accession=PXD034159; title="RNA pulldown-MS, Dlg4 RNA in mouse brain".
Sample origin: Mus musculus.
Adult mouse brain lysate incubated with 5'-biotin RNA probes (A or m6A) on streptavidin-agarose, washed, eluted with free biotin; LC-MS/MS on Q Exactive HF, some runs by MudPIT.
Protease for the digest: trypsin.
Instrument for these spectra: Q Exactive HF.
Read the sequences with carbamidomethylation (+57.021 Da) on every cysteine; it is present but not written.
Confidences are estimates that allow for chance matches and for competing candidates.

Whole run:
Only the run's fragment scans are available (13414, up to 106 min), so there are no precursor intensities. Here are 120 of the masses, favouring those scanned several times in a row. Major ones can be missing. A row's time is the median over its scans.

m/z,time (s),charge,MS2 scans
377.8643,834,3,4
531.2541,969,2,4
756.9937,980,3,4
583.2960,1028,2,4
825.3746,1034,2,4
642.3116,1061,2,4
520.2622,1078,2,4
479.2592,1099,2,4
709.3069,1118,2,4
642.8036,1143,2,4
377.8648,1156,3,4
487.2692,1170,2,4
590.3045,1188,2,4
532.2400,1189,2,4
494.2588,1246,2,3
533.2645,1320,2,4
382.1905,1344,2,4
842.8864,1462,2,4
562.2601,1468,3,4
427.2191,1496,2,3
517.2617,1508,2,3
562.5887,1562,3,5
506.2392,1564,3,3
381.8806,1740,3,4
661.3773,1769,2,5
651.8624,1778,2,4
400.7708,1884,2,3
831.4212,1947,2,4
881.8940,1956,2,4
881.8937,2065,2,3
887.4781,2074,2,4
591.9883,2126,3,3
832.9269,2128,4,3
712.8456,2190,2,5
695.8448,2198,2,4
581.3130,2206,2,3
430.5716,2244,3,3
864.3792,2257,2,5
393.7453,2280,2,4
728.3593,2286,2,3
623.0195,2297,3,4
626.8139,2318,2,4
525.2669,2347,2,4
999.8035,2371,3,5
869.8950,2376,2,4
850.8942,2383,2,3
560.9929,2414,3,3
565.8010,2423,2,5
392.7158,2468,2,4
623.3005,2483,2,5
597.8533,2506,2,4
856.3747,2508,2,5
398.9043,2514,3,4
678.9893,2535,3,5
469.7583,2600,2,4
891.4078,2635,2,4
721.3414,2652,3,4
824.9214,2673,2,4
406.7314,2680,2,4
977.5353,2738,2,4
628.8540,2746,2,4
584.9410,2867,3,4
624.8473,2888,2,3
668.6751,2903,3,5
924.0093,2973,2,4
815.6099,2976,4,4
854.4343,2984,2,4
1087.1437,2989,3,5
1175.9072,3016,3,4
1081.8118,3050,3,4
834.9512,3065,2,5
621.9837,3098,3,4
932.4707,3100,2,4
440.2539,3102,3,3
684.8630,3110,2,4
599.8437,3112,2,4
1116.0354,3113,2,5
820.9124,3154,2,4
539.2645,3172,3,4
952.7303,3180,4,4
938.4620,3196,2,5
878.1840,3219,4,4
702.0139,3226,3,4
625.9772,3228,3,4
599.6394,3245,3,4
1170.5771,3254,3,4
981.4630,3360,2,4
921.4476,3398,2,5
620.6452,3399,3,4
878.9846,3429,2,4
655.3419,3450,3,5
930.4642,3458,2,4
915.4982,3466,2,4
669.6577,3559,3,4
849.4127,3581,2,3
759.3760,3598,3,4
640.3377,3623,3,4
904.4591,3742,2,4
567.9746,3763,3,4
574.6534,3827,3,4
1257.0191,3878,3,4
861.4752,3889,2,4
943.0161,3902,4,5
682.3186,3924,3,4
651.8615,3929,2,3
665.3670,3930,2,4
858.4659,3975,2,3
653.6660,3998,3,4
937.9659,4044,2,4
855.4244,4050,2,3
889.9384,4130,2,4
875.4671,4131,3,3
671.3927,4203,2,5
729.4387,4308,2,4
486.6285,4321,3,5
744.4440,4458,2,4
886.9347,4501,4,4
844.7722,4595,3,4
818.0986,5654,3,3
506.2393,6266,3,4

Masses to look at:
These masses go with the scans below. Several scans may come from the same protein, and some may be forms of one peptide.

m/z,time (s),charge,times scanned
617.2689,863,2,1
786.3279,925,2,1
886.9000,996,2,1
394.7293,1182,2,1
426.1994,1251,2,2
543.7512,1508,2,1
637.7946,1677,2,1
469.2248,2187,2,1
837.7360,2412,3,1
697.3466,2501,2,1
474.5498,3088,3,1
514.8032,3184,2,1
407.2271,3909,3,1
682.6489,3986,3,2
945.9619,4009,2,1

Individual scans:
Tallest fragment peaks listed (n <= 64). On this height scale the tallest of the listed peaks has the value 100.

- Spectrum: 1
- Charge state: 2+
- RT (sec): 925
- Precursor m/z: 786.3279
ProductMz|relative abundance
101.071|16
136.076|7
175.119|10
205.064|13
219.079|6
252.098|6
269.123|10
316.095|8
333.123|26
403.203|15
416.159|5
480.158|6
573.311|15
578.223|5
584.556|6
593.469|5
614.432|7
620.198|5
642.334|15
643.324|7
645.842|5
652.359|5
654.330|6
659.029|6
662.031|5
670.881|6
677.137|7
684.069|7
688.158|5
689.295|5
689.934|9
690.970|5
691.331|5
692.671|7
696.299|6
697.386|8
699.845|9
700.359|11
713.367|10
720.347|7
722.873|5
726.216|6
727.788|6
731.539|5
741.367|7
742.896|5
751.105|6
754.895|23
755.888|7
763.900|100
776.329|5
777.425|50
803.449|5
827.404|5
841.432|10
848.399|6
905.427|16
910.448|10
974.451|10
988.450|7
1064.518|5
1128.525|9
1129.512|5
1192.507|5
Marked peaks: -
Top candidate: no reliable match

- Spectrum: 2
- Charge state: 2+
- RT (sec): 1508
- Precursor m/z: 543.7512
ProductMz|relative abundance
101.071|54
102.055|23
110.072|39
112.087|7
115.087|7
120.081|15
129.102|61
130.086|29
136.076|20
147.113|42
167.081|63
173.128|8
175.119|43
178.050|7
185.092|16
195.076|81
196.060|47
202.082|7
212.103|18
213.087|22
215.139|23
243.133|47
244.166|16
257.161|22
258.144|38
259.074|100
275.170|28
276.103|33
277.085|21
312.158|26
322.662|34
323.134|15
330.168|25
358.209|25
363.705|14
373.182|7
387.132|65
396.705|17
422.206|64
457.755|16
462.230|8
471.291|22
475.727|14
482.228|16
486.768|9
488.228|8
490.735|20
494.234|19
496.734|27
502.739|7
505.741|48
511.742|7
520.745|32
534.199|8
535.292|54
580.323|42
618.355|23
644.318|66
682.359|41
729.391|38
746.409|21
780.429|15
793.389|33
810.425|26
Marked peaks:
| m/z | ion |
|---|---|
| 147.113 | y1 +K |
| 275.170 | y2 +Q |
| 422.206 | y3 +M[Oxidation] |
| 535.292 | y4 +L |
| 682.359 | y5 +F |
| 810.425 | y6 +Q |
| 277.085 | b2 +EM[Oxidation] |
| 129.102 | y1-H2O |
| 130.086 | y1-NH3 |
| 257.161 | y2-H2O |
| 258.144 | y2-NH3 |
| 358.209 | y3-CH4SO |
| 471.291 | y4-CH4SO |
| 793.389 | y6-NH3 |
| 213.087 | b2-CH4SO |
| 259.074 | b2-H2O |
| 387.132 | b3-H2O |
| 534.199 | b4-H2O |
| 102.055 | a1 |
| 101.071 | Imm-Q |
| 120.081 | Imm-F |
Top candidate: EM[Oxidation]QFLM[Oxidation]QK, 99%

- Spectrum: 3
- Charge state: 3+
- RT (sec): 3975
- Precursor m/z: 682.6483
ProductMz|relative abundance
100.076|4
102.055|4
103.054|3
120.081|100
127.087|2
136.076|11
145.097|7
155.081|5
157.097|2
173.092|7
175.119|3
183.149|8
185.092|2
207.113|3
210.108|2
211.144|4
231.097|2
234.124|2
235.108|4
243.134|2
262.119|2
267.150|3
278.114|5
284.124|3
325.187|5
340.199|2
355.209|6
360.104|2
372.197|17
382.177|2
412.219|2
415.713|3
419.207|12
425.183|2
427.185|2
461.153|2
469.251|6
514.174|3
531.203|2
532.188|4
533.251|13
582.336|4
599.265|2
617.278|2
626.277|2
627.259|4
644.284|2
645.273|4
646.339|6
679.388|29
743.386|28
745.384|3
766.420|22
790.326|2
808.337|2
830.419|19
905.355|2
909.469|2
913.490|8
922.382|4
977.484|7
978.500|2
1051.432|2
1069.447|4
Marked peaks:
| m/z | ion |
|---|---|
| 175.119 | y1 +R |
| 419.207 | y3 +PM[Oxidation] |
| 210.108 | y3²⁺ |
| 533.251 | y4 +N |
| 646.339 | y5 +L |
| 743.386 | y6 +P |
| 372.197 | y6²⁺ |
| 830.419 | y7 +S |
| 415.713 | y7²⁺ |
| 977.484 | y8 +F |
| 173.092 | b2 +AT |
| 532.188 | b5 +EN[Deamidated]D |
| 645.273 | b6 +I |
| 808.337 | b7 +Y |
| 922.382 | b8 +N |
| 1069.447 | b9 +F |
| 355.209 | y3-CH4SO |
| 469.251 | y4-CH4SO |
| 582.336 | y5-CH4SO |
| 679.388 | y6-CH4SO |
| 340.199 | y6-CH4SO²⁺ |
| 766.420 | y7-CH4SO |
| 913.490 | y8-CH4SO |
| 155.081 | b2-H2O |
| 284.124 | b3-H2O |
| 514.174 | b5-H2O |
| 627.259 | b6-H2O |
| 790.326 | b7-H2O |
| 905.355 | b8-NH3 |
| 1051.432 | b9-H2O |
| 145.097 | a2 |
| 617.278 | a6 |
| 157.097 | SP-CO internal |
| 183.149 | PL-CO internal |
| 185.092 | SP internal |
| 207.113 | FS-CO internal |
| 211.144 | PL internal |
| 231.097 | TE internal |
| 234.124 | NF-CO internal |
| 235.108 | FS internal |
| 262.119 | NF internal |
| 278.114 | YN internal |
| 325.187 | PLN internal |
| 360.104 | EN[Deamidated]D internal |
| 382.177 | FFS internal |
| 412.219 | SPLN internal |
| 425.183 | YNF internal |
| 461.153 | TEN[Deamidated]D internal |
| 102.055 | Imm-E |
| 120.081 | Imm-F |
| 136.076 | Imm-Y |
Top candidate: ATEN[Deamidated]DIYNFFSPLNPM[Oxidation]R, 90%

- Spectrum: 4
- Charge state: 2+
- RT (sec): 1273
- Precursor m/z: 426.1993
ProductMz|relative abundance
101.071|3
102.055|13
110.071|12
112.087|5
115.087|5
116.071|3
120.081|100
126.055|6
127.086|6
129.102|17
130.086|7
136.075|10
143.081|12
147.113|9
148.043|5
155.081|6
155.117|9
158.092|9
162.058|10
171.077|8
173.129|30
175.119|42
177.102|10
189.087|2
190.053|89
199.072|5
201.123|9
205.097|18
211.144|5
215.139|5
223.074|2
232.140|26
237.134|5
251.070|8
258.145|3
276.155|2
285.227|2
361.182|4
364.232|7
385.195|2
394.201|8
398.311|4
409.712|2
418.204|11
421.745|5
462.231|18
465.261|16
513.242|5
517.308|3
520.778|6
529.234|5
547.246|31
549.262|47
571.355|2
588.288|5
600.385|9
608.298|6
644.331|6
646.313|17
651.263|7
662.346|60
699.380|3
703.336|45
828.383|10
Marked peaks:
| m/z | ion |
|---|---|
| 175.119 | y1 +R |
| 232.140 | y2 +G |
| 361.182 | y3 +E |
| 462.231 | y4 +T |
| 549.262 | y5 +S |
| 662.346 | y6 +L |
| 190.053 | b1 +[Acetyl]-M[Oxidation] |
| 158.092 | y1-NH3 |
| 644.331 | y6-H2O |
| 162.058 | a1 |
| 394.201 | prec-CH4SO²⁺ |
| 102.055 | Imm-E |
| 112.087 | Imm-R-NH3 |
Top candidate: [Acetyl]-M[Oxidation]LSTEGR, 99%

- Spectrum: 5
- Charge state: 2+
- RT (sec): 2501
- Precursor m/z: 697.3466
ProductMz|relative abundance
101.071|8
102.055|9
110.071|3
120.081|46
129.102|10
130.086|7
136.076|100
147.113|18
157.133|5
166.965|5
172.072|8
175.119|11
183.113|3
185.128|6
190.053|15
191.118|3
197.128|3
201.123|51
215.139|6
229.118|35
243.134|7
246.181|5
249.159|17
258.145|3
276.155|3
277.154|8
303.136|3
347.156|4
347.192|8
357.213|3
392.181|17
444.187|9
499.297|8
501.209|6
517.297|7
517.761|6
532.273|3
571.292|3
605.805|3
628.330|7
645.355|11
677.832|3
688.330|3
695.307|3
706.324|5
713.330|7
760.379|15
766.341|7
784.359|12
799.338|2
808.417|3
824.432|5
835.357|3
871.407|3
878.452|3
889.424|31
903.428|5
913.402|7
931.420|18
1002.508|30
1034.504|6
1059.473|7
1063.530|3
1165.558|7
Marked peaks:
| m/z | ion |
|---|---|
| 147.113 | y1 +K |
| 276.155 | y2 +E |
| 347.192 | y3 +A |
| 517.297 | y5 +GL |
| 645.355 | y6 +Q |
| 760.379 | y7 +D |
| 889.424 | y8 +E |
| 1002.508 | y9 +L |
| 229.118 | b2 +DL |
| 392.181 | b3 +Y |
| 129.102 | y1-H2O |
| 130.086 | y1-NH3 |
| 258.145 | y2-H2O |
| 628.330 | y6-NH3 |
| 871.407 | y8-H2O |
| 201.123 | a2 |
| 157.133 | LA-CO internal |
| 185.128 | LA internal |
| 215.139 | LE-CO internal |
| 243.134 | LE internal |
| 249.159 | LY-CO internal |
| 277.154 | LY internal |
| 101.071 | Imm-Q |
| 102.055 | Imm-E |
| 136.076 | Imm-Y |
Top candidate: DLYLEDQGLAEK, 99%

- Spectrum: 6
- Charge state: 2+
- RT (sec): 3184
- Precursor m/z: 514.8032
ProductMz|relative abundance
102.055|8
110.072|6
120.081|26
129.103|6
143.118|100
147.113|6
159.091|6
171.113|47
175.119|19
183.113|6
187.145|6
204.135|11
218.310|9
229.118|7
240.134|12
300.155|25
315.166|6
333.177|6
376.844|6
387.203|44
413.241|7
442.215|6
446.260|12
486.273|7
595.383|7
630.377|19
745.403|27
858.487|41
Marked peaks:
| m/z | ion |
|---|---|
| 147.113 | y1 +K |
| 204.135 | y2 +G |
| 333.177 | y3 +E |
| 446.260 | y4 +L |
| 630.377 | y6 +AL |
| 745.403 | y7 +D |
| 858.487 | y8 +L |
| 171.113 | b2 +AV |
| 129.103 | y1-H2O |
| 315.166 | y3-H2O |
| 143.118 | a2 |
| 229.118 | LD internal |
| 300.155 | LDA internal |
| 413.241 | LDAL internal |
| 102.055 | Imm-E |
Top candidate: AVLDALLEGK, 99%

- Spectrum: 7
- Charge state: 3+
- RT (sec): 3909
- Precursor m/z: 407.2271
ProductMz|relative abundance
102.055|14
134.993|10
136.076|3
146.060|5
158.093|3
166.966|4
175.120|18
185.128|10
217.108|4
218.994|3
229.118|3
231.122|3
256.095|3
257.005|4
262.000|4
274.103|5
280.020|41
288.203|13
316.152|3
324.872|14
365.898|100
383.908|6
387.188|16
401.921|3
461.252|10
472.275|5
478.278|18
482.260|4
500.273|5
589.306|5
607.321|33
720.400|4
Marked peaks:
| m/z | ion |
|---|---|
| 175.120 | y1 +R |
| 607.321 | y5 |
| 720.400 | y6 +L |
| 387.188 | b3 +EKE |
| 500.273 | b4 +I |
| 158.093 | y1-NH3 |
| 589.306 | y5-H2O |
| 482.260 | b4-H2O |
| 102.055 | a1 |
| 472.275 | a4 |
Top candidate: EKEILFTPSR, 90%

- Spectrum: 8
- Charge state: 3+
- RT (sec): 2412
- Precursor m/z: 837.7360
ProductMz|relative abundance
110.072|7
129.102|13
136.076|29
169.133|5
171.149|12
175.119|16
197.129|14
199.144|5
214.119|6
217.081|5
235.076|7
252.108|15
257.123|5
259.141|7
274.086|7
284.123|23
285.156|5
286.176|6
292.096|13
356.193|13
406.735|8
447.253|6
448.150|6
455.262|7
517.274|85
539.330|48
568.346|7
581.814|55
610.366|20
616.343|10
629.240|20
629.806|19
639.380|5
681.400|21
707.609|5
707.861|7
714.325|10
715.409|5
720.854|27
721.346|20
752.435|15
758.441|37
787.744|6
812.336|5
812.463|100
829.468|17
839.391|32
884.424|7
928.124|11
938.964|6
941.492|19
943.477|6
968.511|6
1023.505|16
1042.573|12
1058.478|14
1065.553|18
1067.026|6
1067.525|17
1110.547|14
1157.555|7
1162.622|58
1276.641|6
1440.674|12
Marked peaks:
| m/z | ion |
|---|---|
| 175.119 | y1 +R |
| 539.330 | y5 |
| 610.366 | y6 +A |
| 681.400 | y7 +A |
| 752.435 | y8 +A |
| 968.511 | y10 +SE |
| 1065.553 | y11 +P |
| 1162.622 | y12 +P |
| 581.814 | y12²⁺ |
| 1276.641 | y13 +N |
| 1023.505 | y20²⁺ |
| 1067.026 | y21²⁺ +S |
| 1110.547 | y22²⁺ +S |
| 292.096 | b3 +GSM[Oxidation] |
| 274.086 | b3-H2O |
| 448.150 | b5-H2O |
| 214.119 | AAA internal |
| 110.072 | Imm-H |
Top candidate: GSM[Oxidation]SSGLEFVSHNPPSEAAAPPVAR, 99%

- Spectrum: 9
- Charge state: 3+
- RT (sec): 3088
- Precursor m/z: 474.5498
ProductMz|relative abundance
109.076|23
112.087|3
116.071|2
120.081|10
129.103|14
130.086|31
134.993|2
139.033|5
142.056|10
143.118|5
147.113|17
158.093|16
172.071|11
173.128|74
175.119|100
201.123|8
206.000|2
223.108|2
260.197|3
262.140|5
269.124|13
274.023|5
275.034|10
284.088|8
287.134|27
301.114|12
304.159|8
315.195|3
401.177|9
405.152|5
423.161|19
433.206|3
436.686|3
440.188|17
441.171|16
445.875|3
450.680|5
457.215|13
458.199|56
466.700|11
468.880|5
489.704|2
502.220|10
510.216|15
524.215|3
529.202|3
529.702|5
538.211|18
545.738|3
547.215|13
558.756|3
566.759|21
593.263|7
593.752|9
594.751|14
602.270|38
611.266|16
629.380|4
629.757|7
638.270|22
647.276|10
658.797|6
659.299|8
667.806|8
Marked peaks: -
Top candidate: none found

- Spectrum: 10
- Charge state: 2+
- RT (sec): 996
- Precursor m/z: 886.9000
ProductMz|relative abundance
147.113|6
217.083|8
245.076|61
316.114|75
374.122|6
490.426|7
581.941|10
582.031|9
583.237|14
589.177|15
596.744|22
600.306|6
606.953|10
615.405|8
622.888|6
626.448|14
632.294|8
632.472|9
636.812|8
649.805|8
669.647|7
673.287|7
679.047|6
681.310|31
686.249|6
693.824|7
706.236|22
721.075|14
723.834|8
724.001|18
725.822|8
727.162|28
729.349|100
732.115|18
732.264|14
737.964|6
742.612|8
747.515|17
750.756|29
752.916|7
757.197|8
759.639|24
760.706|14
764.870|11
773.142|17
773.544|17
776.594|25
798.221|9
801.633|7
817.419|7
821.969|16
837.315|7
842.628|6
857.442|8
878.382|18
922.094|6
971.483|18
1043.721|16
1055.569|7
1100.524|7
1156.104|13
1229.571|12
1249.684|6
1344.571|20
Marked peaks:
| m/z | ion |
|---|---|
| 147.113 | y1 +K |
| 632.294 | y6 |
| 729.349 | y7 +P |
| 857.442 | y8 +K |
| 971.483 | y9 +N |
| 1100.524 | y10 +E |
| 1229.571 | y11 +E |
| 764.870 | y14²⁺ +ALD |
| 245.076 | b2 +DE |
| 316.114 | b3 +A |
| 217.083 | a2 |
| 878.382 | prec-NH3²⁺ |
Top candidate: DEALDEENKPGGQQDK, 99%

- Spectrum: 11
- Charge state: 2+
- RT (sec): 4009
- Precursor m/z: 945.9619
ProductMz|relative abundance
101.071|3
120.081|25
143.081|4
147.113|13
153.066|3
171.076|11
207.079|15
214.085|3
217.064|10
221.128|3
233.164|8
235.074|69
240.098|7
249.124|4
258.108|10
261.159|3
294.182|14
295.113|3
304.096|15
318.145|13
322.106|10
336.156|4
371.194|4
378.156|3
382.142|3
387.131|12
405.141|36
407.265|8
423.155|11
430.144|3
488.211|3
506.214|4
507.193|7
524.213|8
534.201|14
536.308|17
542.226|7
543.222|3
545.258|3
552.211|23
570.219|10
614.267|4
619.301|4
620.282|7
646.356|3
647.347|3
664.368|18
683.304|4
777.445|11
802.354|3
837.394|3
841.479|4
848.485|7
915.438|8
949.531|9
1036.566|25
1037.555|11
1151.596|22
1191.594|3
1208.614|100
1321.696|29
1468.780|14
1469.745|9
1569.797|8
Marked peaks:
| m/z | ion |
|---|---|
| 147.113 | y1 +K |
| 294.182 | y2 +F |
| 407.265 | y3 +L |
| 536.308 | y4 +E |
| 664.368 | y5 +Q |
| 777.445 | y6 +I |
| 848.485 | y7 +A |
| 949.531 | y8 +T |
| 1036.566 | y9 +S |
| 1151.596 | y10 +N[Deamidated] |
| 1208.614 | y11 +G |
| 1321.696 | y12 +I |
| 1468.780 | y13 +F |
| 1569.797 | y14 +T |
| 235.074 | b2 +M[Oxidation]S |
| 322.106 | b3 +S |
| 423.155 | b4 +T |
| 570.219 | b5 +F |
| 683.304 | b6 +I |
| 646.356 | y5-H2O |
| 647.347 | y5-NH3 |
| 1191.594 | y11-NH3 |
| 171.076 | b2-CH4SO |
| 217.064 | b2-H2O |
| 258.108 | b3-CH4SO |
| 304.096 | b3-H2O |
| 405.141 | b4-H2O |
| 552.211 | b5-H2O |
| 207.079 | a2 |
| 542.226 | a5 |
| 221.128 | TF-CO internal |
| 233.164 | FI-CO internal |
| 249.124 | TF internal |
| 261.159 | FI internal |
| 318.145 | STF-H2O internal |
| 336.156 | STF internal |
| 371.194 | IQE internal |
| 101.071 | Imm-Q |
| 120.081 | Imm-F |
Top candidate: M[Oxidation]SSTFIGN[Deamidated]STAIQELFK, 98%

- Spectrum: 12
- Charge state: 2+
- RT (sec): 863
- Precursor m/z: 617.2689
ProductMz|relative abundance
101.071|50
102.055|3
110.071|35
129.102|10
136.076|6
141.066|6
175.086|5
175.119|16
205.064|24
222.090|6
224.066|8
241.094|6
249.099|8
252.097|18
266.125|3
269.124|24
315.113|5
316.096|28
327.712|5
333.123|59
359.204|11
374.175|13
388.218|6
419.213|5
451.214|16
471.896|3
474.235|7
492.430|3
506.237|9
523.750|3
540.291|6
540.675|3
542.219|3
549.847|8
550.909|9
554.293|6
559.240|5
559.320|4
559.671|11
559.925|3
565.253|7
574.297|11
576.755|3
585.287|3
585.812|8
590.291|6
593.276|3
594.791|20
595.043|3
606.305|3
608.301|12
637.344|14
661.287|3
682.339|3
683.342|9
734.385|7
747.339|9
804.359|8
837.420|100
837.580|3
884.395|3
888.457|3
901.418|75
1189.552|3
Marked peaks:
| m/z | ion |
|---|---|
| 175.119 | y1 +R |
| 359.204 | y3 +PS |
| 506.237 | y4 +M[Oxidation] |
| 593.276 | y5 +S |
| 747.339 | y7 +PG |
| 374.175 | y7²⁺ |
| 804.359 | y8 +G |
| 901.418 | y9 +P |
| 451.214 | y9²⁺ |
| 205.064 | b2 +M[Oxidation]G |
| 333.123 | b3 +Q |
| 683.342 | y7-CH4SO |
| 837.420 | y9-CH4SO |
| 884.395 | y9-NH3 |
| 419.213 | y9-CH4SO²⁺ |
| 141.066 | b2-CH4SO |
| 269.124 | b3-CH4SO |
| 315.113 | b3-H2O |
| 316.096 | b3-NH3 |
| 101.071 | Imm-Q |
Top candidate: M[Oxidation]GQPGPGSM[Oxidation]PSR, 99%

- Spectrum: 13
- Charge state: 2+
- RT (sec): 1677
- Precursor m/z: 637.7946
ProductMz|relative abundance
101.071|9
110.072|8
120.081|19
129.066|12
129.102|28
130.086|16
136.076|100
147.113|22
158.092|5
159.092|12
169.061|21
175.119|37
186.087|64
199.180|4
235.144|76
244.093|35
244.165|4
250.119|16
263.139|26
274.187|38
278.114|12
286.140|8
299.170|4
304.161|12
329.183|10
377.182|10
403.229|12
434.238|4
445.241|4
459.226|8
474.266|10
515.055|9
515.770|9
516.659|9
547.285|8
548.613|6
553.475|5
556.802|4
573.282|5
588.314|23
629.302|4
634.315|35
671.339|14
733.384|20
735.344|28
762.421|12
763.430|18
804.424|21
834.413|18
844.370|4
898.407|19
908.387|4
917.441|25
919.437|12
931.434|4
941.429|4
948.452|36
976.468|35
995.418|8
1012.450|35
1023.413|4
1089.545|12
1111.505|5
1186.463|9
Marked peaks:
| m/z | ion |
|---|---|
| 175.119 | y1 +R |
| 304.161 | y2 +E |
| 403.229 | y3 +V |
| 474.266 | y4 +A |
| 588.314 | y5 +N |
| 735.344 | y6 +M[Oxidation] |
| 898.407 | y7 +Y |
| 1012.450 | y8 +N |
| 263.139 | b2 +VY |
| 377.182 | b3 +N |
| 158.092 | y1-NH3 |
| 834.413 | y7-CH4SO |
| 948.452 | y8-CH4SO |
| 995.418 | y8-NH3 |
| 235.144 | a2 |
| 136.076 | Imm-Y |
Top candidate: VYNYM[Oxidation]NAVER, 99%
Probable co-eluting peptide: GQLGDAVSGTDVR (2+), giving b2 186.087, y2 274.187, b3 299.170, y5 547.285, y6 634.315, y7 733.384, y8 804.424, y10 976.468, y11 1089.545

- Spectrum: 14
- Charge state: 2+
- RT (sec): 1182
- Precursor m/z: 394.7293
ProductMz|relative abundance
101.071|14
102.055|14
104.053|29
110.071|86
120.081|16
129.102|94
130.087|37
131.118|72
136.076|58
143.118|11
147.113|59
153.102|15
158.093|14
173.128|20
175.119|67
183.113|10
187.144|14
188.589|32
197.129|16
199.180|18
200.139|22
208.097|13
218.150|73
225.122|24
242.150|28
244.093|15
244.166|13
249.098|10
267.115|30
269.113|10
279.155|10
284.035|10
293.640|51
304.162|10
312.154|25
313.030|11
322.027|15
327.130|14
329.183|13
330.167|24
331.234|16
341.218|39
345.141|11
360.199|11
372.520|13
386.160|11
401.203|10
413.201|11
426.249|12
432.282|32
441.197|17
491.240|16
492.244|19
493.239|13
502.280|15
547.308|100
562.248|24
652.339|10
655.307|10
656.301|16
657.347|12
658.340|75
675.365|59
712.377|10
Marked peaks:
| m/z | ion |
|---|---|
| 147.113 | y1 +K |
| 218.150 | y2 +A |
| 331.234 | y3 +I |
| 432.282 | y4 +T |
| 547.308 | y5 +D |
| 675.365 | y6 +Q |
| 242.150 | b2 +LQ |
| 129.102 | y1-H2O |
| 130.087 | y1-NH3 |
| 200.139 | y2-H2O |
| 658.340 | y6-NH3 |
| 225.122 | b2-NH3 |
| 441.197 | b4-NH3 |
| 329.183 | a3 |
| 312.154 | DTI-H2O internal |
| 327.130 | QDT-H2O internal |
| 330.167 | DTI internal |
| 345.141 | QDT internal |
| 401.203 | DTIA internal |
| 101.071 | Imm-Q |
Top candidate: LQDTIAK, 99%

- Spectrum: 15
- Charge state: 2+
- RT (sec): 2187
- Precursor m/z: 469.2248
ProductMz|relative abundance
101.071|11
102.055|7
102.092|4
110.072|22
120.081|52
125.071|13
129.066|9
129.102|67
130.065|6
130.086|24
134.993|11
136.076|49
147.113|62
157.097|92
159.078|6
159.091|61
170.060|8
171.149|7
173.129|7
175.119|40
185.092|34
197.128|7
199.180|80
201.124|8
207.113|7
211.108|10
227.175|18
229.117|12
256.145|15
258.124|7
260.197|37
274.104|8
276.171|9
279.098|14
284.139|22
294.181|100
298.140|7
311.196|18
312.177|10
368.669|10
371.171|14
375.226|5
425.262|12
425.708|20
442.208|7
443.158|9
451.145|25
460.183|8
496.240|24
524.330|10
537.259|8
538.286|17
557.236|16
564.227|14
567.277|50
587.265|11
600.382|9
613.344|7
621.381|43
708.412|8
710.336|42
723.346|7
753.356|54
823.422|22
Marked peaks:
| m/z | ion |
|---|---|
| 147.113 | y1 +K |
| 294.181 | y2 +F |
| 496.240 | y4 +SD |
| 567.277 | y5 +A |
| 284.139 | y5²⁺ |
| 753.356 | y6 +W |
| 425.708 | y7²⁺ +P |
| 185.092 | b2 +SP |
| 371.171 | b3 +W |
| 442.208 | b4 +A |
| 129.102 | y1-H2O |
| 130.086 | y1-NH3 |
| 276.171 | y2-H2O |
| 368.669 | y6-NH3²⁺ |
| 157.097 | a2 |
| 159.078 | AS internal |
| 258.124 | WA internal |
| 274.104 | ASD internal |
| 460.183 | WASD internal |
| 557.236 | PWASD internal |
| 120.081 | Imm-F |
| 159.091 | Imm-W |
Top candidate: SPWASDFK, 99%
Probable co-eluting peptide: ILGDYDIK (2+), giving b2 227.175, y2 260.197, y3 375.226, y4 538.286, y6 710.336, y7 823.422

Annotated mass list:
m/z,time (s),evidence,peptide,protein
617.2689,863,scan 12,M[Oxidation]GQPGPGSM[Oxidation]PSR,Atxn2
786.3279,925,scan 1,unknown,-
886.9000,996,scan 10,DEALDEENKPGGQQDK,Map1a
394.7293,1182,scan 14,LQDTIAK,Specc1l
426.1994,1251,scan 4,[Acetyl]-M[Oxidation]LSTEGR,Hnrnph2
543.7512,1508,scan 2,EM[Oxidation]QFLM[Oxidation]QK,Map1a
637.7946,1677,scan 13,VYNYM[Oxidation]NAVER,Specc1l
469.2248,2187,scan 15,SPWASDFK,Map1a
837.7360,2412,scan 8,GSM[Oxidation]SSGLEFVSHNPPSEAAAPPVAR,Atxn2
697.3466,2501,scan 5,DLYLEDQGLAEK,Map1a
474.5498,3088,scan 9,unknown,-
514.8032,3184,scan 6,AVLDALLEGK,Map1a (or a close relative)
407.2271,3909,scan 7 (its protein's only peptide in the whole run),EKEILFTPSR,Cc2d2a (rests on one peptide)
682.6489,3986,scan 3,ATEN[Deamidated]DIYNFFSPLNPM[Oxidation]R,Hnrnph2
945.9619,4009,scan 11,M[Oxidation]SSTFIGN[Deamidated]STAIQELFK,Tubb3

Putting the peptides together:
- Scans 2, 5, 6, 10 and 15: 5 peptides of Microtubule-associated protein 1A (Map1a, Q9QYR6). These scans cover residues 211-218, 1376-1391, 1419-1430, 1720-1727 and 2708-2717 of its 2776 residues. 1 of the peptides could also come from a close relative.
- Scans 3 and 4: 2 peptides of Heterogeneous nuclear ribonucleoprotein H2 (Hnrnph2, P70333). These scans cover residues 2-8 and 300-316 of its 449 residues.
- Scans 8 and 12: 2 peptides of Ataxin-2 (Atxn2, O70305). These scans cover residues 485-496 and 610-634 of its 1285 residues.
- Scans 13 and 14: 2 peptides of Cytospin-A (Specc1l, Q2KN98). These scans cover residues 641-647 and 808-817 of its 1118 residues.